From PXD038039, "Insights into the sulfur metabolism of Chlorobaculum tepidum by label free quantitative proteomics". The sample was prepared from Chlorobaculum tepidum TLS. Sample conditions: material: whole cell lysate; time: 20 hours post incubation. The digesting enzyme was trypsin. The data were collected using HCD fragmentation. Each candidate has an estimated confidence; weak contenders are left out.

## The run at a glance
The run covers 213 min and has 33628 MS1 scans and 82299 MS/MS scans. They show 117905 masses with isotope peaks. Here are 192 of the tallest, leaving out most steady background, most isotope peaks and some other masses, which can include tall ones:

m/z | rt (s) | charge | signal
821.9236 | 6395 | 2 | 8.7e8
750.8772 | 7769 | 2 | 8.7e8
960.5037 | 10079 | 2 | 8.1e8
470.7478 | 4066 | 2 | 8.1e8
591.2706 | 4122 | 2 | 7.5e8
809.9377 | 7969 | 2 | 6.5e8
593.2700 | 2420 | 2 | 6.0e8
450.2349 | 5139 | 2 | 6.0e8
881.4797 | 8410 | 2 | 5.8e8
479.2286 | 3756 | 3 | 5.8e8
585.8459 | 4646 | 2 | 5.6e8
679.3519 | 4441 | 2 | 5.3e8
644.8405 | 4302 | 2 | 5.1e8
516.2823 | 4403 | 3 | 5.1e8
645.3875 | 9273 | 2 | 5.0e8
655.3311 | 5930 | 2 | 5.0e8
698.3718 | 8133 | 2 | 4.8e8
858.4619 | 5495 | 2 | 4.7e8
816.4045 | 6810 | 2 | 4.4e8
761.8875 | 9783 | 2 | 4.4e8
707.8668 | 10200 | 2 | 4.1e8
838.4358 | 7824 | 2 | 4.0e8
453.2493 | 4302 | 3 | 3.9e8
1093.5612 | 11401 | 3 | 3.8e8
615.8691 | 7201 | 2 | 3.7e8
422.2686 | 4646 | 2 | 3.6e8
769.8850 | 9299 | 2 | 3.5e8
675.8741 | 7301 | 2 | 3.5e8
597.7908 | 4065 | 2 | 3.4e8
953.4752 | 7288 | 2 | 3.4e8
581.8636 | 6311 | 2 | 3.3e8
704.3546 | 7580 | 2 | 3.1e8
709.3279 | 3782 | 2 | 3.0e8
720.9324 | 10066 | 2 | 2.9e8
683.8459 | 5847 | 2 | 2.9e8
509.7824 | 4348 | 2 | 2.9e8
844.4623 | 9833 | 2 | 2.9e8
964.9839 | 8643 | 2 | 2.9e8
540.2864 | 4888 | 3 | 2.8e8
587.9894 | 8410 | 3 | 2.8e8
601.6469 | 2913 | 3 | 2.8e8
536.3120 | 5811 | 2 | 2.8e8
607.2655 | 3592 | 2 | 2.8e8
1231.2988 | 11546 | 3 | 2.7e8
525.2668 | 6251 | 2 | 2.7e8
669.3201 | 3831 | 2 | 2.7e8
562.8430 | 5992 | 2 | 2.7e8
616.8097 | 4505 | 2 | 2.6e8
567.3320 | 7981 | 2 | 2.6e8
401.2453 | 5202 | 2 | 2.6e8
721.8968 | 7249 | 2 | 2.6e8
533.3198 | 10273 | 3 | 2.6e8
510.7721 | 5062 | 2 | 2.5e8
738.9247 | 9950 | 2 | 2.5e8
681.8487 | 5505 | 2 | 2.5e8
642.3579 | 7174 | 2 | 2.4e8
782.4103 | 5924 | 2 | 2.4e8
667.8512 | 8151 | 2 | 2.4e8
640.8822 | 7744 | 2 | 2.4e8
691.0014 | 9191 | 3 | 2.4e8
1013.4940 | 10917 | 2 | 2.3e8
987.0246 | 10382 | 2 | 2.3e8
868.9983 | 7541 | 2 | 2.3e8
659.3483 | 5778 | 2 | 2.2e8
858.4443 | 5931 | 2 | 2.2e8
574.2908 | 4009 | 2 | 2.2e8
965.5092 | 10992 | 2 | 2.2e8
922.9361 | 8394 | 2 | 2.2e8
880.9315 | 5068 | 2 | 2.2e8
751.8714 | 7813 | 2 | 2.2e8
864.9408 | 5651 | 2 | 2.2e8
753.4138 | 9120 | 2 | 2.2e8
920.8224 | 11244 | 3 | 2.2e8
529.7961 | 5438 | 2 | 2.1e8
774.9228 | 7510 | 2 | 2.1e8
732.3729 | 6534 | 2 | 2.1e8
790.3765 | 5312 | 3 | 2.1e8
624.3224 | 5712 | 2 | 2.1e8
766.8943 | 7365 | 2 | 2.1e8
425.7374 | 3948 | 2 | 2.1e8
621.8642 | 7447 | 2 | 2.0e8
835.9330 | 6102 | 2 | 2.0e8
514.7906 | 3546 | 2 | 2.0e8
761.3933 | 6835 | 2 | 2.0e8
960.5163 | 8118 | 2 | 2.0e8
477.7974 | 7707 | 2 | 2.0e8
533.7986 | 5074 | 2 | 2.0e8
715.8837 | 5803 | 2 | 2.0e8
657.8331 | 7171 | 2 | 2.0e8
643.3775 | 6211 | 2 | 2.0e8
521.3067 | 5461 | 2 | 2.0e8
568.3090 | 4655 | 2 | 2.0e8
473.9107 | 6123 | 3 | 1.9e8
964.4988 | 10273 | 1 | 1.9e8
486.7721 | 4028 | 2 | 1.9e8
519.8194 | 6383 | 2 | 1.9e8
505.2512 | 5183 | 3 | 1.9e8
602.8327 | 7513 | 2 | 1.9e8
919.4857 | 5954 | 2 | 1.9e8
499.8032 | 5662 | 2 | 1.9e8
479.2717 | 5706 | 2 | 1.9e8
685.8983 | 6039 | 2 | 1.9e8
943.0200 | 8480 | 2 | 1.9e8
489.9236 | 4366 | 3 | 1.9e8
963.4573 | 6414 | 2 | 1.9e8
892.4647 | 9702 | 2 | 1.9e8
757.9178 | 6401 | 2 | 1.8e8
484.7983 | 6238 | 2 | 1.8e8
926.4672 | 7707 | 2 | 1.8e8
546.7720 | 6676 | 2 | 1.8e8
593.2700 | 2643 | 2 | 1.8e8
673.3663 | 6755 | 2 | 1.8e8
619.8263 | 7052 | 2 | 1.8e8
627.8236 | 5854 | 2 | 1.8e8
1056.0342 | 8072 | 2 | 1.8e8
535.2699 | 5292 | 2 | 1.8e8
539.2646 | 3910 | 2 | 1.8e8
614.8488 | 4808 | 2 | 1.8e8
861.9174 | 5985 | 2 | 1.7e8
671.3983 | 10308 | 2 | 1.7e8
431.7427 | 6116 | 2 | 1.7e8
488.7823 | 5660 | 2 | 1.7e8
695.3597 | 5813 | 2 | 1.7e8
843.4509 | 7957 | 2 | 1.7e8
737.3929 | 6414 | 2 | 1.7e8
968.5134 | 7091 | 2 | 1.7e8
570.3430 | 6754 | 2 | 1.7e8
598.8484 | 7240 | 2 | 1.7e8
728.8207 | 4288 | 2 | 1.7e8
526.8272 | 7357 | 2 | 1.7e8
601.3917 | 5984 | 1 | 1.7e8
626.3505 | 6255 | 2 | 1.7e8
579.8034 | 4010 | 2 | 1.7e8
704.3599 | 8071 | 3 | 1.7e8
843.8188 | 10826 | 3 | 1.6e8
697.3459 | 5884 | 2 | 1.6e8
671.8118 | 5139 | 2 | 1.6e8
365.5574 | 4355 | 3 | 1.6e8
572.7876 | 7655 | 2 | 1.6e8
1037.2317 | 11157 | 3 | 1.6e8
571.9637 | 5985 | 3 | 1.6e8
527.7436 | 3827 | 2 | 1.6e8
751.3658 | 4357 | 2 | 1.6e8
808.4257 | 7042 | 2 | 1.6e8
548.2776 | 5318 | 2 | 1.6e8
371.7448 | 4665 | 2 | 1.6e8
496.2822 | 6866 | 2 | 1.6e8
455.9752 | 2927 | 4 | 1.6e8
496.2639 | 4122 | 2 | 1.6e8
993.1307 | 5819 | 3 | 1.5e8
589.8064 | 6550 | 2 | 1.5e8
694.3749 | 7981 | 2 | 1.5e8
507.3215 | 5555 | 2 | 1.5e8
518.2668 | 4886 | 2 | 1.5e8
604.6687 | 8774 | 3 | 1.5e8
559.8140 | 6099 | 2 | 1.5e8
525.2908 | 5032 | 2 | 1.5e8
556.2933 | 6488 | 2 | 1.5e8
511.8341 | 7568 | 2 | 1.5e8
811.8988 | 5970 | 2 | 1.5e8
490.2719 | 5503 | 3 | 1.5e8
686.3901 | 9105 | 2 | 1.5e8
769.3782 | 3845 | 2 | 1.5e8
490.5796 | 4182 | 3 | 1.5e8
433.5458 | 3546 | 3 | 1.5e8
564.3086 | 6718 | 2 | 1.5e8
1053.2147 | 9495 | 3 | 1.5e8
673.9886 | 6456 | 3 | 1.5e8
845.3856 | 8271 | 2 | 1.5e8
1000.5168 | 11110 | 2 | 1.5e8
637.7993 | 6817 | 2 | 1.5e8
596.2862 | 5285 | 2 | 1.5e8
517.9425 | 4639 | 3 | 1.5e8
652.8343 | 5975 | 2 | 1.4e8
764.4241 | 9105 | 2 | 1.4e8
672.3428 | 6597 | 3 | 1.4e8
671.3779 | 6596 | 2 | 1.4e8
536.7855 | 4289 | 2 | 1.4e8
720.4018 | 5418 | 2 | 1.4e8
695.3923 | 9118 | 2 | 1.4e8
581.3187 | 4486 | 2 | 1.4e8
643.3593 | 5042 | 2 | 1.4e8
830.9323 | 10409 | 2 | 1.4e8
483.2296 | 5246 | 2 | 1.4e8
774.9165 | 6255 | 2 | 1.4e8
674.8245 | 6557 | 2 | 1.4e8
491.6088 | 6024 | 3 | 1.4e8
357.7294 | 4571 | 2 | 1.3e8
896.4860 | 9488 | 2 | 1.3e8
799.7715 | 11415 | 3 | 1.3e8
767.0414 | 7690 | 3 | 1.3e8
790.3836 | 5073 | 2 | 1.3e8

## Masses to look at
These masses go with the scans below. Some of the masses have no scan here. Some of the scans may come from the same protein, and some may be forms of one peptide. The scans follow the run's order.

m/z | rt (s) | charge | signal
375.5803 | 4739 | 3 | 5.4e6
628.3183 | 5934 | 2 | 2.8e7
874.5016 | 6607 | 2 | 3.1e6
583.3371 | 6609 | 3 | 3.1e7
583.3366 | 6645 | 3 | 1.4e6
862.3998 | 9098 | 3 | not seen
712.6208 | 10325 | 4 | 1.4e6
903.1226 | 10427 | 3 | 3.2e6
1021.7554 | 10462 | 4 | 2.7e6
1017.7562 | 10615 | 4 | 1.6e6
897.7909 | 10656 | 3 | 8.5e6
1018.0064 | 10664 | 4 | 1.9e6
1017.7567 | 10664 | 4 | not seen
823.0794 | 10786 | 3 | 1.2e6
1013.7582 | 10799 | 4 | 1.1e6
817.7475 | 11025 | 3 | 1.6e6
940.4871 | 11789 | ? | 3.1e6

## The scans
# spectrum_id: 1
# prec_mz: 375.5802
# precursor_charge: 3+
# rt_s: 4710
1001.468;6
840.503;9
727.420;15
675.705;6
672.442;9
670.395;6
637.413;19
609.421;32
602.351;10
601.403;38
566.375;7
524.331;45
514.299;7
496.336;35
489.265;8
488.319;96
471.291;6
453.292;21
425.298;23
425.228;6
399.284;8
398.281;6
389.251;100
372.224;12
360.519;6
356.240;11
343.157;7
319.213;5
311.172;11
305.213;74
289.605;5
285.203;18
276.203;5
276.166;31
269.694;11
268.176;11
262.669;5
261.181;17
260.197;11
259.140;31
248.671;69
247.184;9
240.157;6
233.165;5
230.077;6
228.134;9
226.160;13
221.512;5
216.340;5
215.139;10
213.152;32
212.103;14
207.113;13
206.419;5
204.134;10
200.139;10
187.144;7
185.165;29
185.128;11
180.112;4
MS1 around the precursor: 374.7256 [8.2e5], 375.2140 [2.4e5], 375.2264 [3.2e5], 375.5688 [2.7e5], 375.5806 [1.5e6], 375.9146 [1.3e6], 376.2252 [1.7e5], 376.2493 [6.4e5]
Best candidate: RKPAALVLTR
Conf.: 99%
Other contenders: none found
Peak assignments:
187.144 LT-CO internal
215.139 LT internal
259.140 y2-NH3
262.669 b5^2
268.176 b2-NH3
276.166 y2
285.203 b2
319.213 b6^2
372.224 y3-NH3
389.251 y3
425.298 a4
453.292 b4
471.291 y4-NH3
488.319 y4
496.336 a5
524.331 b5
601.403 y5
609.421 a6
637.413 b6
672.442 y6
Likely also present: LAVLGRPNVGK/3 at m/z 375.24, with b2 185.128, y2 204.134, y5 514.299, y6 670.395, y7 727.420, y8 840.503

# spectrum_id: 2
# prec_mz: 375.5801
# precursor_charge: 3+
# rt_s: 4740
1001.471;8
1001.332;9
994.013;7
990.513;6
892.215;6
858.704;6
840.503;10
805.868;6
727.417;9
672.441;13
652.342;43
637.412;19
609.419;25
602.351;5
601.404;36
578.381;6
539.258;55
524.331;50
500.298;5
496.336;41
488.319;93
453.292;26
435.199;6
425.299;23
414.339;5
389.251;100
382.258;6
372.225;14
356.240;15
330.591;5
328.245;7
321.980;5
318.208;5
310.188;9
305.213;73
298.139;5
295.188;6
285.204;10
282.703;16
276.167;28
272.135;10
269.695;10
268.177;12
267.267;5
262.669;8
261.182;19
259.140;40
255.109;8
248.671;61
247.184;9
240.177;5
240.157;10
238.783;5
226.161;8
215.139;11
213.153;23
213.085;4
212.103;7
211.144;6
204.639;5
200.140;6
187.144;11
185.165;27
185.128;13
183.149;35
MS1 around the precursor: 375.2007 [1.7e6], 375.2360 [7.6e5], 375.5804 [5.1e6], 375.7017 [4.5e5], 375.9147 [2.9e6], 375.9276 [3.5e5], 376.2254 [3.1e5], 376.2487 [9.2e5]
The same precursor as scan 1. The peaks in common include scan 1's b5, b5^2, b6, y2, y3, y4, y5 and y6.
Best candidate: RKPAALVLTR
Conf.: 99%
Other contenders: none found
Peak assignments:
259.140 y2-NH3
262.669 b5^2
268.177 b2-NH3
276.167 y2
285.204 b2
372.225 y3-NH3
382.258 b3
389.251 y3
425.299 a4
453.292 b4
488.319 y4
496.336 a5
524.331 b5
601.404 y5
609.419 a6
637.412 b6
672.441 y6

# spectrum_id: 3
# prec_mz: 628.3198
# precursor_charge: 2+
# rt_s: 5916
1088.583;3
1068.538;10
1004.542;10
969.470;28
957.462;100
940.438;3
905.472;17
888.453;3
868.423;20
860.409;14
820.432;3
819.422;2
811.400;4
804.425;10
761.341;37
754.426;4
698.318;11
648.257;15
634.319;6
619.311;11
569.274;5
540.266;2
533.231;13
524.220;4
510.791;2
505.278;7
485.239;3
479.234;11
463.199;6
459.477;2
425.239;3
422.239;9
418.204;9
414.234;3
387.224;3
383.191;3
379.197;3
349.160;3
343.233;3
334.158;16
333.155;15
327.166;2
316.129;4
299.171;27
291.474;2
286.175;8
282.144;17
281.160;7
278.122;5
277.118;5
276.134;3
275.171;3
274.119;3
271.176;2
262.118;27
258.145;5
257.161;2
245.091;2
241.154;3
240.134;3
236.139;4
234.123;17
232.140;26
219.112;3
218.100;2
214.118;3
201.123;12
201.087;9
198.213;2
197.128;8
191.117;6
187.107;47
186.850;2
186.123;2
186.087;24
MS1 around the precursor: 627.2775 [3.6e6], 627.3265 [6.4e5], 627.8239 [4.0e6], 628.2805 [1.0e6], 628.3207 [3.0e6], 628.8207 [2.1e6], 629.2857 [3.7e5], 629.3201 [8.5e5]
Best candidate: QGLPVLDDADGR
Conf.: 99%
Other contenders: none found
Peak assignments:
186.087 b2
197.128 PV internal
232.140 y2
271.176 a3
281.160 b3-H2O
282.144 b3-NH3
299.171 b3
379.197 b4-NH3
418.204 y4
425.239 PVLD internal
479.234 y9^2
533.231 y5
540.266 PVLDD internal
619.311 precursor-H2O^2
648.257 y6
761.341 y7
860.409 y8
940.438 y9-NH3
957.462 y9
Likely also present: SVVTGIEM[Oxidation]FQK/2 at m/z 627.82, with b2 187.107, y2 275.171, b3 286.175, b4 387.224, y3 422.239, y4 569.274, y5 698.318, y6 811.400, y7 868.423, y8 969.470, y9 1068.538

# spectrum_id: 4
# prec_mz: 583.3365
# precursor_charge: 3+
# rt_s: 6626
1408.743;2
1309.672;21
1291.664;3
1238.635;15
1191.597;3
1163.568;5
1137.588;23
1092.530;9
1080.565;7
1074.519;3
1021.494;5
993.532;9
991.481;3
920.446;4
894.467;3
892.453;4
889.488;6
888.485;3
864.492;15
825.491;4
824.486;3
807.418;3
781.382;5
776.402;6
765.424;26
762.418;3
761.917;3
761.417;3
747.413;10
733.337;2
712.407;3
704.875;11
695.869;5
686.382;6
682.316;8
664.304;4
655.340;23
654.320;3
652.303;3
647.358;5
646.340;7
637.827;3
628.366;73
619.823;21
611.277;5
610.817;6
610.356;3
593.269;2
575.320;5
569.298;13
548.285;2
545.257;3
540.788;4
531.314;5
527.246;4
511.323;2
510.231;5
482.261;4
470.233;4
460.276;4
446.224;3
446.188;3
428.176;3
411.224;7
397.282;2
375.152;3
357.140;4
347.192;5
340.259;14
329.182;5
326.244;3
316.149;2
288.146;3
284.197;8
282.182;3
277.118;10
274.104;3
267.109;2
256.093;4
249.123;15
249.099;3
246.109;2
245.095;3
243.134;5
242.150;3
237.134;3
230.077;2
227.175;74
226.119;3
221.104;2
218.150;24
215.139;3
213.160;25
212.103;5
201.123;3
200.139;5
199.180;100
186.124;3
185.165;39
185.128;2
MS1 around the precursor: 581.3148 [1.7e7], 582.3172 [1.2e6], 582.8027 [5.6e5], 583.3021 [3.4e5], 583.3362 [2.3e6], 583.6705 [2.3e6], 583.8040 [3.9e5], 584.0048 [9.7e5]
Best candidate: IIIVATGSEVHPALEAK
Conf.: 99%
Other contenders: none found
Peak assignments:
185.128 AL internal
185.165 IV-CO internal
199.180 a2
200.139 y2-H2O
201.123 y2-NH3
213.160 IV internal
215.139 LE-CO internal
218.150 y2
227.175 b2
237.134 VH internal
243.134 LE internal
246.109 TGS internal
256.093 GSE-H2O internal
274.104 GSE internal
282.182 PAL internal
284.197 IVA internal
316.149 SEV internal
326.244 IIV internal
329.182 y3-H2O
340.259 b3
347.192 y3
375.152 TGSE internal
397.282 IIVA internal
411.224 PALE internal
460.276 y4
482.261 PALEA internal
531.314 y5
540.788 y10^2
569.298 y11^2
610.356 y6-H2O
610.817 y12-H2O^2
619.823 y12^2
628.366 y6
646.340 y13-H2O^2
655.340 y13^2
695.869 y14-H2O^2
704.875 y14^2
747.413 y7-H2O
761.417 y15^2
761.917 y15^2 iso1
762.418 y15^2 iso2
765.424 y7
864.492 y8
993.532 y9
1080.565 y10
1137.588 y11
1238.635 y12
1291.664 y13-H2O
1309.672 y13
1408.743 y14

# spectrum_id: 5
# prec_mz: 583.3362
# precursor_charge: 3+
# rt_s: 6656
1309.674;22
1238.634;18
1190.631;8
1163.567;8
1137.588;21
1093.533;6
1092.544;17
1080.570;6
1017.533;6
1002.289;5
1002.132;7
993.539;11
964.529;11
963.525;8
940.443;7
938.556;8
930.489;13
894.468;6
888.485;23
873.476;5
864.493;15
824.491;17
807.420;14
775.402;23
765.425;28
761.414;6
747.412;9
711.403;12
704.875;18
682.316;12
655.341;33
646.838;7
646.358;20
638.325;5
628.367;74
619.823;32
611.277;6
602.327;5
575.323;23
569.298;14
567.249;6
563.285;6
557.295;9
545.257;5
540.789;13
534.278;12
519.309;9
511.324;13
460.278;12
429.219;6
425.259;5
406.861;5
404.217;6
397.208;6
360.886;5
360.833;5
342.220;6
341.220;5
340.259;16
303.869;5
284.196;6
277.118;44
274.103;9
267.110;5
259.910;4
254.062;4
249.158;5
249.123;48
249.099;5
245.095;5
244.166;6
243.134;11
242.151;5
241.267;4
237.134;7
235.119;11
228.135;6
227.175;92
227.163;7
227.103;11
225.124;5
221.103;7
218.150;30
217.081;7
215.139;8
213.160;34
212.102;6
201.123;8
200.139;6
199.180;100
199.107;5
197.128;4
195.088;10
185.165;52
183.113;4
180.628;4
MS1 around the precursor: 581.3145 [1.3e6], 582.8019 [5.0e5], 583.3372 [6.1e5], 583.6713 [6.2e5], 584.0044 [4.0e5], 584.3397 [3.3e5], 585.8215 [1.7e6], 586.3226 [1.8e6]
Same precursor as scan 4. Recurring here: that scan's y11, y11^2, y12, y12^2, y13, y13^2, y14^2 and y15^2.
Best candidate: IIIVATGSEVHPALEAK
Conf.: 99%
Other contenders: none found
Peak assignments:
185.165 IV-CO internal
199.180 a2
200.139 y2-H2O
201.123 y2-NH3
213.160 IV internal
215.139 LE-CO internal
217.081 SE internal
218.150 y2
225.124 LE-H2O internal
227.175 b2
235.119 HP internal
237.134 VH internal
243.134 LE internal
274.103 GSE internal
284.196 IVA internal
340.259 b3
460.278 y4
540.789 y10^2
569.298 y11^2
619.823 y12^2
628.367 y6
655.341 y13^2
704.875 y14^2
747.412 y7-H2O
761.414 y15^2
765.425 y7
864.493 y8
993.539 y9
1080.570 y10
1137.588 y11
1238.634 y12
1309.674 y13

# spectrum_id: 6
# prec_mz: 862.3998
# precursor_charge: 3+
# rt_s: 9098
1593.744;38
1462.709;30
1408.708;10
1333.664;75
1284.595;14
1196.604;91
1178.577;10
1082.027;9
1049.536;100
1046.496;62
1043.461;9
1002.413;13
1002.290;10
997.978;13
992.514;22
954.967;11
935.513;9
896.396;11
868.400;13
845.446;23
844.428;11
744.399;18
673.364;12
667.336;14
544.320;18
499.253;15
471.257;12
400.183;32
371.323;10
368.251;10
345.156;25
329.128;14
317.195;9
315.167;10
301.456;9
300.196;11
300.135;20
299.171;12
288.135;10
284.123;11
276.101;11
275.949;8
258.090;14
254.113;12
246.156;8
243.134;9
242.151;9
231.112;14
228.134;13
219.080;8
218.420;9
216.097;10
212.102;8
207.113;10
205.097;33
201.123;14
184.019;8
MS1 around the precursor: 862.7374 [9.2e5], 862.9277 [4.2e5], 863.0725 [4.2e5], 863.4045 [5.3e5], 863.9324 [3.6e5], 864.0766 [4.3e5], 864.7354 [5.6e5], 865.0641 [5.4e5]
Best candidate: FGMSAPSSQVMEHFGFTAENIAAR
Conf.: 99%
Other contenders: none found
Peak assignments:
205.097 b2
216.097 SQ internal
219.080 MS internal
228.134 QV internal
246.156 y2
258.090 GMS-H2O internal
276.101 GMS internal
299.171 NIA internal
315.167 SQV internal
317.195 y3
400.183 PSSQ internal
499.253 PSSQV internal
544.320 y5
667.336 y12^2
673.364 y6
744.399 y7
845.446 y8
992.514 y9
997.978 y18^2
1046.496 y19^2
1049.536 y10
1082.027 y20^2
1196.604 y11
1333.664 y12
1462.709 y13
1593.744 y14

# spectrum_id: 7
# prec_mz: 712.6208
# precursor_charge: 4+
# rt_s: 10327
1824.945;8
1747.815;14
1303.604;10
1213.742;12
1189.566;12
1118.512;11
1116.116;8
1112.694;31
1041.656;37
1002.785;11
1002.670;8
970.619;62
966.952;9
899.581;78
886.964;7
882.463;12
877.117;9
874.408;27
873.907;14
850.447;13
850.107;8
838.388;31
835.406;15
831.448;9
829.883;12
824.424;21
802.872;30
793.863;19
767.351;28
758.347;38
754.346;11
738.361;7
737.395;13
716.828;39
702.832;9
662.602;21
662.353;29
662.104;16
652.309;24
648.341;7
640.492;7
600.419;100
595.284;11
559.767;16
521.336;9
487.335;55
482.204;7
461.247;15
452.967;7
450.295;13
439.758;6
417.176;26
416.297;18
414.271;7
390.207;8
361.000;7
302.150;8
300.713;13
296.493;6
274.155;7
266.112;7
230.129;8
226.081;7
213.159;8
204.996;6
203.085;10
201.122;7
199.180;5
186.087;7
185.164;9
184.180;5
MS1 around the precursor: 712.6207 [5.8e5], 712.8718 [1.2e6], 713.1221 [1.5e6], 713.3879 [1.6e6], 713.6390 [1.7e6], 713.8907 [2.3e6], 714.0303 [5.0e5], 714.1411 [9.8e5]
Best candidate: AMPGFDVYRPADANETAAAWLLALKR
Conf.: 90%
Other contenders: none found
Peak assignments:
203.085 b2
300.713 y5^2
302.150 PGF internal
416.297 y3
417.176 PGFD internal
450.295 y7^2
487.335 y4
521.336 y9^2
600.419 y5
662.104 y24^4
662.353 y24^4 iso1
662.602 y24^4 iso2
850.107 y23^3
850.447 y23^3 iso1
882.463 y24^3
899.581 y7
970.619 y8
1041.656 y9
1112.694 y10
1213.742 y11

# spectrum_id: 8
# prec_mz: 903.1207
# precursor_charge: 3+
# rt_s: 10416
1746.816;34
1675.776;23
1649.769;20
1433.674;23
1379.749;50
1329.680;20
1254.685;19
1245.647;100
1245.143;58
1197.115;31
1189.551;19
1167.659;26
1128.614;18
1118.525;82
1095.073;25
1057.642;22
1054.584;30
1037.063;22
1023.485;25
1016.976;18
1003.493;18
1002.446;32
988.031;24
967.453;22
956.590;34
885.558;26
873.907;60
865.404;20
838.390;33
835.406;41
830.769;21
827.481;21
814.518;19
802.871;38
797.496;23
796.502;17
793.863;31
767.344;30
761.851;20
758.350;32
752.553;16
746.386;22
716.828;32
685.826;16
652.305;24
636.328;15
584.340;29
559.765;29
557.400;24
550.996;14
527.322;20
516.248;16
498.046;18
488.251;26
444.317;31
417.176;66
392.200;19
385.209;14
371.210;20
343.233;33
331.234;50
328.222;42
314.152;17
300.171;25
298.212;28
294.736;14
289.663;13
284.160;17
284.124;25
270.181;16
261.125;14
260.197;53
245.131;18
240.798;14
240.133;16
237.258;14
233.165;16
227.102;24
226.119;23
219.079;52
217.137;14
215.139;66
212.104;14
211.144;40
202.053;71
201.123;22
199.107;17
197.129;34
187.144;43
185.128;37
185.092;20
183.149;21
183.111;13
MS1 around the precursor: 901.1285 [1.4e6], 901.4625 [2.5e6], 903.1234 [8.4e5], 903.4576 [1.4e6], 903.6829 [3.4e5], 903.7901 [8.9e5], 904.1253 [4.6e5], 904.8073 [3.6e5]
Best candidate: AM[Oxidation]PGFDVYRPADANETAAAWLLALK
Conf.: 90%
Other contenders: none found
Peak assignments:
219.079 b2
260.197 y2
331.234 y3
444.317 y4
557.400 y5
797.496 y7-NH3
814.518 y7
885.558 y8
956.590 y9
1037.063 y19^2
1057.642 y10
1245.143 y23^2
1245.647 y23^2 iso1

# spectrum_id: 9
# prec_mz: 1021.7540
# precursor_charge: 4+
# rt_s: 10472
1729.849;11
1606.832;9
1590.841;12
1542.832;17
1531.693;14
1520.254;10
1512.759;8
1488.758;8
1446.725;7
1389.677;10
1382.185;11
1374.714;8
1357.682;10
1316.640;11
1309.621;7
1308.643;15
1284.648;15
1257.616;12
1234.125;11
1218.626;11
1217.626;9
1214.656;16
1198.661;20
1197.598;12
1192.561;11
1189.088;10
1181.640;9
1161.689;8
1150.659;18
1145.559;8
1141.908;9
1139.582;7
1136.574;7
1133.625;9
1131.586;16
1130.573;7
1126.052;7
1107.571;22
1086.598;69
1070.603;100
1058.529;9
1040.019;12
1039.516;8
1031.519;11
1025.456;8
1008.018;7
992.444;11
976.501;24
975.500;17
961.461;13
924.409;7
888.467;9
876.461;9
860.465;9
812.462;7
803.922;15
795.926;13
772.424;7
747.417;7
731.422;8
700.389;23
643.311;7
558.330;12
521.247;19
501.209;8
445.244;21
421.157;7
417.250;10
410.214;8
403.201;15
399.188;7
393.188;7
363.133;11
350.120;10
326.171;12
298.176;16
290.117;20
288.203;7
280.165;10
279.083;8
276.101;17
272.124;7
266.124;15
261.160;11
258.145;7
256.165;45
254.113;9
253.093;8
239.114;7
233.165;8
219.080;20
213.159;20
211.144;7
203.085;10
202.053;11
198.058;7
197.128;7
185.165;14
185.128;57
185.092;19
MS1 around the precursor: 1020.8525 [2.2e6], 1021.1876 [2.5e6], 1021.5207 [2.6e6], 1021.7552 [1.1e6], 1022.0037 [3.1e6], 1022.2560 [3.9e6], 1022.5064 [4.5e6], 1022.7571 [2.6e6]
Best candidate: IAAM[Oxidation]M[Oxidation]QSPSIFIFTHDSIGLGEDGPTHQPIEQLAMLR
Conf.: 80%
Other contenders: IAAM[Oxidation]MQSPSIFIFTHDSIGLGEDGPTHQPIEQLAM[Oxidation]LR 10%
Peak assignments, taking the likeliest candidate:
185.128 b2
254.113 SPS-H2O internal
256.165 b3
258.145 SIG internal
272.124 SPS internal
280.165 PSI-H2O internal
288.203 y2
290.117 AAM[Oxidation] internal
298.176 PSI internal
363.133 M[Oxidation]QS internal
393.188 GPTH internal
403.201 b4
445.244 PSIF internal
501.209 FTHD internal
558.330 PSIFI internal
731.422 y6
795.926 y14^2
860.465 y7
1031.519 y19^2
1070.603 y9
1131.586 y21^2
1145.559 b11-CH4SO
1181.640 y10-NH3
1189.088 y22^2
1198.661 y10
1257.616 y23^2
1590.841 y14
Likely also present: VLIM[Oxidation]STDVAHSLADAFGVELSSTPVEVEK/3 at m/z 1020.85, with b2 213.159, y6 700.389, y8 888.467, y9 975.500, y11 1217.626

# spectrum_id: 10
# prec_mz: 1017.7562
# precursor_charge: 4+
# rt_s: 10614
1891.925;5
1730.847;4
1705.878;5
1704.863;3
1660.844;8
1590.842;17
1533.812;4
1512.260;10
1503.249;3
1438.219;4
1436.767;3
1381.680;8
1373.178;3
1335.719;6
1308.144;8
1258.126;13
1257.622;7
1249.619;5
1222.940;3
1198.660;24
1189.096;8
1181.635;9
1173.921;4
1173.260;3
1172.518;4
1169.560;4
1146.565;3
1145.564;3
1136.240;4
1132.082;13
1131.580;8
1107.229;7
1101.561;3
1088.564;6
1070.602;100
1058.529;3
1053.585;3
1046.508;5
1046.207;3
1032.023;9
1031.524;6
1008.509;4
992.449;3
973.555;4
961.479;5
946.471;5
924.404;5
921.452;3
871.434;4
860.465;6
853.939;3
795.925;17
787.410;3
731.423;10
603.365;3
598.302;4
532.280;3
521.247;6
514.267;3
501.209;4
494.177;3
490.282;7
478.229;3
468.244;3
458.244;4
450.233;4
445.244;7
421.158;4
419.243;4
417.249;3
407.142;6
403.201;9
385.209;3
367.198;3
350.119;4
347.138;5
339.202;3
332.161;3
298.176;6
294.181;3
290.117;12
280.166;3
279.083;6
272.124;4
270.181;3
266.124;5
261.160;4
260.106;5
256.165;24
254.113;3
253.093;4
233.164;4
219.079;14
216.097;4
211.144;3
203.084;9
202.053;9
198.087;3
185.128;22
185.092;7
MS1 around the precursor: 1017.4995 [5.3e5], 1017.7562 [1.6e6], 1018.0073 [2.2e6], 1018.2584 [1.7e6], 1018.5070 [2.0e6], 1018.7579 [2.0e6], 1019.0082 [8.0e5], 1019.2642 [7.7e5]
Best candidate: IAAM[Oxidation]MQSPSIFIFTHDSIGLGEDGPTHQPIEQLAMLR
Conf.: 85%
Other contenders: IAAMM[Oxidation]QSPSIFIFTHDSIGLGEDGPTHQPIEQLAMLR 10%
Peak assignments, taking the likeliest candidate:
185.092 SP internal
185.128 b2
198.087 QS-H2O internal
203.084 AM internal
211.144 PI internal
216.097 QS internal
219.079 AM[Oxidation] internal
233.164 IF-CO internal
253.093 HD internal
254.113 SPS-H2O internal
256.165 b3
260.106 MQ internal
261.160 IF internal
266.124 HQ internal
272.124 SPS internal
279.083 M[Oxidation]M internal
280.166 PSI-H2O internal
290.117 AAM[Oxidation] internal
298.176 PSI internal
339.202 b4-CH4SO
347.138 MQS internal
350.119 AM[Oxidation]M internal
385.209 SPSI internal
403.201 b4
407.142 M[Oxidation]MQ internal
419.243 y3
421.158 AAM[Oxidation]M internal
445.244 PSIF internal
468.244 QPIE internal
490.282 y4
494.177 M[Oxidation]MQS internal
501.209 FTHD internal
598.302 b6-CH4SO
603.365 y5
731.423 y6
787.410 y14-NH3^2
795.925 y14^2
860.465 y7
921.452 y25^3
946.471 y17^2
973.555 y8
1031.524 y19^2
1032.023 y19^2 iso1
1046.508 b10
1053.585 y9-NH3
1070.602 y9
1107.229 y30^3
1131.580 y21^2
1132.082 y21^2 iso1
1136.240 y31^3
1181.635 y10-NH3
1189.096 y22^2
1198.660 y10
1257.622 y23^2
1258.126 y23^2 iso1
1308.144 y24^2
1335.719 y11
1373.178 y25-NH3^2
1381.680 y25^2
1436.767 y12
1438.219 y26^2
1503.249 y27-NH3^2
1533.812 y13
1590.842 y14
1705.878 y15
1891.925 y17

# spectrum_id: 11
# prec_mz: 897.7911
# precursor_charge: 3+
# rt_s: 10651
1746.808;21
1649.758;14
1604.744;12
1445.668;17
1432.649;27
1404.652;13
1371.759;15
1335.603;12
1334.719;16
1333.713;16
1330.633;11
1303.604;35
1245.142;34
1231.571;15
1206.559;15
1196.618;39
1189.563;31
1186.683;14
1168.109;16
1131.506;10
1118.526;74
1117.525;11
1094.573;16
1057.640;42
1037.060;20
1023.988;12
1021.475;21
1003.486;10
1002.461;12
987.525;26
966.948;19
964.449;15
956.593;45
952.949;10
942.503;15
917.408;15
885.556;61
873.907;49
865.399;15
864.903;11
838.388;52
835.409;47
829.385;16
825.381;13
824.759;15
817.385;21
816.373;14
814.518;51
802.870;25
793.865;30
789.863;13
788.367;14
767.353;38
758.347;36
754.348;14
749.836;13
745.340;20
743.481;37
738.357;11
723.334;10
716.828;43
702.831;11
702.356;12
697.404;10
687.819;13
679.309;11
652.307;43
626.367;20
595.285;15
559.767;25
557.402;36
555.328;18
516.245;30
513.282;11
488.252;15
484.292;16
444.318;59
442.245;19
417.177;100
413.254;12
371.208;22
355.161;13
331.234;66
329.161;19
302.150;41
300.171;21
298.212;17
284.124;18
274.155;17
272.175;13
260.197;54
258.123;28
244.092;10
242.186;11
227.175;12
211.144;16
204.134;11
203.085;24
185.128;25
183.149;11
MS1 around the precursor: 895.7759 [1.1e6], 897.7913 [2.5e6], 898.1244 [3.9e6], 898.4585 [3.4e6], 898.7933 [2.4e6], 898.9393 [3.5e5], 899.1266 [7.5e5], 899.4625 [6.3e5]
Compared with scan 8, the neutral mass is about 15.99 Da lighter. Shared peaks include that scan's y4, y5, y7, y8, y9, y10, y19^2 and y23^2. Shifted by that mass: scan 8's b2 to 203.085.
Best candidate: AMPGFDVYRPADANETAAAWLLALK
Conf.: 99%
Other contenders: none found
Peak assignments:
203.085 b2
242.186 y2-H2O
260.197 y2
284.124 PAD internal
298.212 LLA internal
302.150 PGF internal
329.161 AAW internal
331.234 y3
355.161 PADA internal
371.208 AWL internal
413.254 WLL internal
417.177 PGFD internal
442.245 AAWL internal
444.318 y4
484.292 AWLL internal
516.245 PGFDV internal
557.402 y5
679.309 PGFDVY internal
743.481 y6
814.518 y7
885.556 y8
956.593 y9
987.525 y18^2
1037.060 y19^2
1057.640 y10
1094.573 y20^2
1168.109 y21^2
1186.683 y11
1196.618 y22^2
1245.142 y23^2
1371.759 y13

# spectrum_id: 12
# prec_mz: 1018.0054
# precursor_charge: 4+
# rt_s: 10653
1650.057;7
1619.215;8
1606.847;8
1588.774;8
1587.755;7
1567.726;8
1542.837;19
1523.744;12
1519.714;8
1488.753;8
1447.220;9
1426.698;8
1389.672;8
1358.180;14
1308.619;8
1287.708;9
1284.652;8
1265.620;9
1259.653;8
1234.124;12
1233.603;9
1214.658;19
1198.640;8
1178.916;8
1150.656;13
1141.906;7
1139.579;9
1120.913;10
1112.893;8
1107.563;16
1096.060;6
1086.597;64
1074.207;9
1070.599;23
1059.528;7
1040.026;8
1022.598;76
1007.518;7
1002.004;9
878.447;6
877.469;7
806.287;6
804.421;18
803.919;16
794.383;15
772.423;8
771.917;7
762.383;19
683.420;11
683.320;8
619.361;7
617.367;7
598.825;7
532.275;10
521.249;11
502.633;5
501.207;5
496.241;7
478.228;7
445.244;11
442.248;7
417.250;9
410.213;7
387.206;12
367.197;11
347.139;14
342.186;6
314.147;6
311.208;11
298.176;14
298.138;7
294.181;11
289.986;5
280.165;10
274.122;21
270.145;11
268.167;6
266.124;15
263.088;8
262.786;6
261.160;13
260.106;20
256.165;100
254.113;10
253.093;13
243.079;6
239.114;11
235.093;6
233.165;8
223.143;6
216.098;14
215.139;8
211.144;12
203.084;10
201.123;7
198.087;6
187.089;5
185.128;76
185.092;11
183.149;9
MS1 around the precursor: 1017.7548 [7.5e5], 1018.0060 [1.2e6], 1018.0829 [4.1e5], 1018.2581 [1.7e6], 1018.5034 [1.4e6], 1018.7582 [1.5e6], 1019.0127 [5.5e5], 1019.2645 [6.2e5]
Best candidate: IAAMMQSPSIFIFTHDSIGLGEDGPTHQPIEQLAM[Oxidation]LR with an M+1 precursor
Conf.: 85%
Other contenders: none found
Peak assignments:
185.128 b2
256.165 b3
274.122 AAM internal
280.165 PSI-H2O internal
298.176 PSI internal
347.139 MQS internal
387.206 b4
445.244 PSIF internal
501.207 FTHD internal
598.825 y10-H2O^2
619.361 y5
683.420 y6-CH4SO
771.917 y14-CH4SO^2
772.423 y14-CH4SO^2 iso1
803.919 y14^2
804.421 y14^2 iso1
1002.004 y18-H2O^2
1022.598 y9-CH4SO
1086.597 y9
1096.060 y20^2
1139.579 y21^2
1150.656 y10-CH4SO
1214.658 y10
1265.620 y23^2
1287.708 y11-CH4SO
1308.619 b25^2
1389.672 y25^2
1542.837 y14-CH4SO
1587.755 b30-H2O^2
1606.847 y14

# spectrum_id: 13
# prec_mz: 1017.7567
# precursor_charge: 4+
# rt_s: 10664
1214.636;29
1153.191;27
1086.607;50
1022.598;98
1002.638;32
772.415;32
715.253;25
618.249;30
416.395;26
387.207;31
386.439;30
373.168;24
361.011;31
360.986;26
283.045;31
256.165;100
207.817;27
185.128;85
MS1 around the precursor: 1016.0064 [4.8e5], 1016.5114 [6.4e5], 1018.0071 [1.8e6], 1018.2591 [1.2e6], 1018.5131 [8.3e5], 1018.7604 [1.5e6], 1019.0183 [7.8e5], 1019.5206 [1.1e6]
Best candidate: IAAMMQSPSIFIFTHDSIGLGEDGPTHQPIEQLAM[Oxidation]LR
Conf.: 60%
Other contenders: none found
Peak assignments:
185.128 b2
256.165 b3
387.207 b4
1022.598 y9-CH4SO
1086.607 y9
1214.636 y10

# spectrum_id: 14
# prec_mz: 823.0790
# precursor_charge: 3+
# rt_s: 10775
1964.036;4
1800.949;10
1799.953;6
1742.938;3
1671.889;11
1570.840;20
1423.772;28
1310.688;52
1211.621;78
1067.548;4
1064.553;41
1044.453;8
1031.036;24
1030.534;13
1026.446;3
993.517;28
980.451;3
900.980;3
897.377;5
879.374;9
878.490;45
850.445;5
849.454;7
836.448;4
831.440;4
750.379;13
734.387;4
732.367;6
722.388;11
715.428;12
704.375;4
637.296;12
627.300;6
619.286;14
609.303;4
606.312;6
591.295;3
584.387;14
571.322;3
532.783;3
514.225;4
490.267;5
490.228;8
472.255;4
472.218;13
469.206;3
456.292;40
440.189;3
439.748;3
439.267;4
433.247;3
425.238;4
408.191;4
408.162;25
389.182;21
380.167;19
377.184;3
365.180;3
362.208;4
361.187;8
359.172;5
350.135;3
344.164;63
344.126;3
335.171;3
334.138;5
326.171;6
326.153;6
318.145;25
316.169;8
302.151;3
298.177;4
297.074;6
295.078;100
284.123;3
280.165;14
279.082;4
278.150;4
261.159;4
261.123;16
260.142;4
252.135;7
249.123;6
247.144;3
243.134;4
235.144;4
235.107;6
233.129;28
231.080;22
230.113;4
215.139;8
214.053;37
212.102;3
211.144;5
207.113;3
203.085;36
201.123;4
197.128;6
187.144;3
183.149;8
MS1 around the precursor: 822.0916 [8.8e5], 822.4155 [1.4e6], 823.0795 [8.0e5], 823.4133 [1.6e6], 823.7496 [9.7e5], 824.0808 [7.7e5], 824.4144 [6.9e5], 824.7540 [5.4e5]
Best candidate: M[Oxidation]M[Oxidation]IPYGATFLVFADYMKPALR
Conf.: 99%
Other contenders: none found
Peak assignments:
183.149 IP-CO internal
211.144 IP internal
212.102 GAT-H2O internal
230.113 GAT internal
231.080 b2-CH4SO
233.129 PY-CO internal
247.144 VF internal
249.123 TF internal
260.142 MK internal
261.123 PY internal
261.159 FL internal
295.078 b2
318.145 PYG internal
334.138 FAD internal
344.164 b3-CH4SO
350.135 ADY internal
362.208 TFL internal
377.184 GATF internal
380.167 a3
389.182 PYGA internal
408.162 b3
433.247 ATFL internal
439.267 y4-NH3
439.748 y7^2
456.292 y4
490.228 PYGAT internal
532.783 y9^2
584.387 y5
606.312 y10^2
637.296 PYGATF internal
715.428 y6
836.448 y14^2
878.490 y7
879.374 b8-H2O
897.377 b8
980.451 b9-CH4SO
993.517 y8
1026.446 b9-H2O
1030.534 y18^2
1031.036 y18^2 iso1
1044.453 b9
1064.553 y9
1211.621 y10
1310.688 y11
1423.772 y12
1570.840 y13
1671.889 y14
1742.938 y15
1799.953 y16
1800.949 y16 iso1

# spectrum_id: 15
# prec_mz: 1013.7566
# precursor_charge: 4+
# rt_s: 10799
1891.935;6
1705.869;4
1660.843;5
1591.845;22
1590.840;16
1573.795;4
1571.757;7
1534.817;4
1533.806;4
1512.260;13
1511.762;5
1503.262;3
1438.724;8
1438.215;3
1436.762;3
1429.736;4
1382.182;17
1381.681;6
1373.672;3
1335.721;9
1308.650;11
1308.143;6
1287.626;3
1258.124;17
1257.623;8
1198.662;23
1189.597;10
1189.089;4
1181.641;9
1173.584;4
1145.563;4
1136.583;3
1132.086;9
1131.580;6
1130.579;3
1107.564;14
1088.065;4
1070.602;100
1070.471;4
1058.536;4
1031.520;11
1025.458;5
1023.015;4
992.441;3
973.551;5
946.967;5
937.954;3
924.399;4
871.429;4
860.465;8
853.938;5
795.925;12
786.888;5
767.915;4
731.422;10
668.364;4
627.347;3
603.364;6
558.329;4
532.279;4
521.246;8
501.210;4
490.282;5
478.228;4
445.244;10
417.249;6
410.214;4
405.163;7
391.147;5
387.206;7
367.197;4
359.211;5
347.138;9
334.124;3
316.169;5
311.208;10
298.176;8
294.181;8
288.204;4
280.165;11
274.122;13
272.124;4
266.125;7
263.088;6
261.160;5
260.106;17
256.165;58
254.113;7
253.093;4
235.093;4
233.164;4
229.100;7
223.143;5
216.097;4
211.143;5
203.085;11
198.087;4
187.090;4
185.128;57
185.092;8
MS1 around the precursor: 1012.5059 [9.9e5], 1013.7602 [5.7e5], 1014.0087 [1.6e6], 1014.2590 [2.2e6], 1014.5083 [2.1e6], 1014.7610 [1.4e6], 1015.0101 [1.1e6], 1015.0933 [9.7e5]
Compared with scan 10, the neutral mass is about 16.00 Da lighter. The peaks in common include scan 10's y17, y19^2, y21^2, y22^2, y23^2, y24^2, y25^2 and y26^2. Moved by the same mass: that scan's b4 to 387.206.
Best candidate: IAAMMQSPSIFIFTHDSIGLGEDGPTHQPIEQLAMLR
Conf.: 99%
Other contenders: none found
Peak assignments:
185.092 SP internal
185.128 b2
198.087 QS-H2O internal
203.085 AM internal
211.143 PI internal
216.097 QS internal
233.164 IF-CO internal
235.093 MM-CO internal
253.093 HD internal
254.113 SPS-H2O internal
256.165 b3
260.106 MQ internal
261.160 IF internal
263.088 MM internal
266.125 HQ internal
272.124 SPS internal
274.122 AAM internal
280.165 PSI-H2O internal
288.204 y2
298.176 PSI internal
316.169 LAM internal
334.124 AMM internal
347.138 MQS internal
359.211 a4
387.206 b4
391.147 MMQ internal
405.163 AAMM internal
445.244 PSIF internal
490.282 y4
501.210 FTHD internal
558.329 PSIFI internal
603.364 y5
668.364 y11^2
731.422 y6
795.925 y14^2
860.465 y7
937.954 y17-NH3^2
973.551 y8
1023.015 y19-NH3^2
1031.520 y19^2
1070.602 y9
1088.065 y20^2
1131.580 y21^2
1132.086 y21^2 iso1
1181.641 y10-NH3
1189.089 y22^2
1189.597 y22^2 iso1
1198.662 y10
1257.623 y23^2
1258.124 y23^2 iso1
1308.143 y24^2
1308.650 y24^2 iso1
1335.721 y11
1381.681 y25^2
1382.182 y25^2 iso1
1436.762 y12
1438.215 y26^2
1438.724 y26^2 iso1
1511.762 y27^2
1512.260 y27^2 iso1
1533.806 y13
1534.817 y13 iso1
1590.840 y14
1591.845 y14 iso1
1705.869 y15
1891.935 y17

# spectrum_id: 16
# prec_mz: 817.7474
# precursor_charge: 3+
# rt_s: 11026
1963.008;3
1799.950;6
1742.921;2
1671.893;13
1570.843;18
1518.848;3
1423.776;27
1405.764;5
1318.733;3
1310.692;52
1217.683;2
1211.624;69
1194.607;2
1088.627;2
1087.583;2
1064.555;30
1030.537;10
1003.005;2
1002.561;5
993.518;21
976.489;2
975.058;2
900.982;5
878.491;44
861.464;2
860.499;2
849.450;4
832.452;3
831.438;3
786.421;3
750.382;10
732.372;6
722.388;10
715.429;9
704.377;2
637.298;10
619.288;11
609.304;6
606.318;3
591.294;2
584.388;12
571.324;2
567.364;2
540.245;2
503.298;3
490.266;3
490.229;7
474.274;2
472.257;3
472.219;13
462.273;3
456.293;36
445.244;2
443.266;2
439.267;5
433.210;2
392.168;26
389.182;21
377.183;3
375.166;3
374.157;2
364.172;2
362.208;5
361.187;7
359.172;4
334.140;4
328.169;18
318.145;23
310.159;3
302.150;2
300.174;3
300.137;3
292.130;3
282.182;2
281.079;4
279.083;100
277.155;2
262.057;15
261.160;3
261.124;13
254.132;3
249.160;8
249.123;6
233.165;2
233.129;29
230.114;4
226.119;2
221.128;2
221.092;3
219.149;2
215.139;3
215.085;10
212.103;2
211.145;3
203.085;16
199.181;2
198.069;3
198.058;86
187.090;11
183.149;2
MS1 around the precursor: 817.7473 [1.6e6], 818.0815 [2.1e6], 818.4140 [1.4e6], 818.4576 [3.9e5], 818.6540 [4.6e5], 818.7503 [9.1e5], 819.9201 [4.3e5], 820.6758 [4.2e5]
Relative to scan 14, the neutral mass is about 15.99 Da lighter. The peaks in common include scan 14's y10^2, y11, y12, y13, y14, y15, y16 and y18^2. Moved by the same mass: scan 14's b2 to 279.083, b3 to 392.168.
Best candidate: MM[Oxidation]IPYGATFLVFADYMKPALR
Conf.: 80%
Other contenders: M[Oxidation]MIPYGATFLVFADYMKPALR 15%
Peak assignments, taking the likeliest candidate:
183.149 IP-CO internal
211.145 IP internal
212.103 GAT-H2O internal
215.085 b2-CH4SO
221.092 YG internal
221.128 TF-CO internal
230.114 GAT internal
233.129 PY-CO internal
233.165 FL-CO internal
249.123 TF internal
261.124 PY internal
261.160 FL internal
279.083 b2
282.182 PAL internal
292.130 YGA internal
318.145 PYG internal
328.169 b3-CH4SO
334.140 FAD internal
362.208 TFL internal
364.172 a3
374.157 b3-H2O
377.183 GATF internal
389.182 PYGA internal
392.168 b3
433.210 VFAD internal
439.267 y4-NH3
456.293 y4
490.229 PYGAT internal
567.364 y5-NH3
584.388 y5
606.318 y10^2
637.298 PYGATF internal
715.429 y6
861.464 y7-NH3
878.491 y7
976.489 y8-NH3
993.518 y8
1030.537 y18^2
1064.555 y9
1194.607 y10-NH3
1211.624 y10
1310.692 y11
1405.764 y12-H2O
1423.776 y12
1570.843 y13
1671.893 y14
1742.921 y15
1799.950 y16
1963.008 y17

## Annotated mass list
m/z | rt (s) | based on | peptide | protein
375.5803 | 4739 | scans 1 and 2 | RKPAALVLTR | tkt
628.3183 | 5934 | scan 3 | QGLPVLDDADGR | tkt
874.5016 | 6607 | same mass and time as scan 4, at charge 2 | IIIVATGSEVHPALEAK | tkt
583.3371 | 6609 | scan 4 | IIIVATGSEVHPALEAK | tkt
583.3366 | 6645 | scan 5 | IIIVATGSEVHPALEAK | tkt
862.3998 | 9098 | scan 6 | FGMSAPSSQVMEHFGFTAENIAAR | tkt
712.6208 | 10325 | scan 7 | AMPGFDVYRPADANETAAAWLLALKR | tkt
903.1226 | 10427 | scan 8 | AM[Oxidation]PGFDVYRPADANETAAAWLLALK | tkt
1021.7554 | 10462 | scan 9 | IAAM[Oxidation]M[Oxidation]QSPSIFIFTHDSIGLGEDGPTHQPIEQLAMLR (site uncertain) | tkt
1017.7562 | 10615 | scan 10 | IAAM[Oxidation]MQSPSIFIFTHDSIGLGEDGPTHQPIEQLAMLR (site uncertain) | tkt
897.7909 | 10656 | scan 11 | AMPGFDVYRPADANETAAAWLLALK | tkt
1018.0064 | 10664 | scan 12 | IAAMMQSPSIFIFTHDSIGLGEDGPTHQPIEQLAM[Oxidation]LR with an M+1 precursor | tkt
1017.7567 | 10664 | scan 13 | IAAMMQSPSIFIFTHDSIGLGEDGPTHQPIEQLAM[Oxidation]LR (uncertain) | tkt, if the peptide is right
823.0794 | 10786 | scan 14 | M[Oxidation]M[Oxidation]IPYGATFLVFADYMKPALR | tkt
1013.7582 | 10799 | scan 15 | IAAMMQSPSIFIFTHDSIGLGEDGPTHQPIEQLAMLR | tkt
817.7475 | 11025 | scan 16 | MM[Oxidation]IPYGATFLVFADYMKPALR (site uncertain) | tkt
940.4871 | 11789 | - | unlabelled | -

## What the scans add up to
- Scans 1, 2, 3, 4, 5, 6, 7, 8, 9, 10, 11, 12, 14, 15 and 16: 8 peptides of Transketolase (tkt, Q8KBB9). These scans cover residues 443-548, 574-590 and 657-680 of its 688 residues. Scan 13 may belong here too.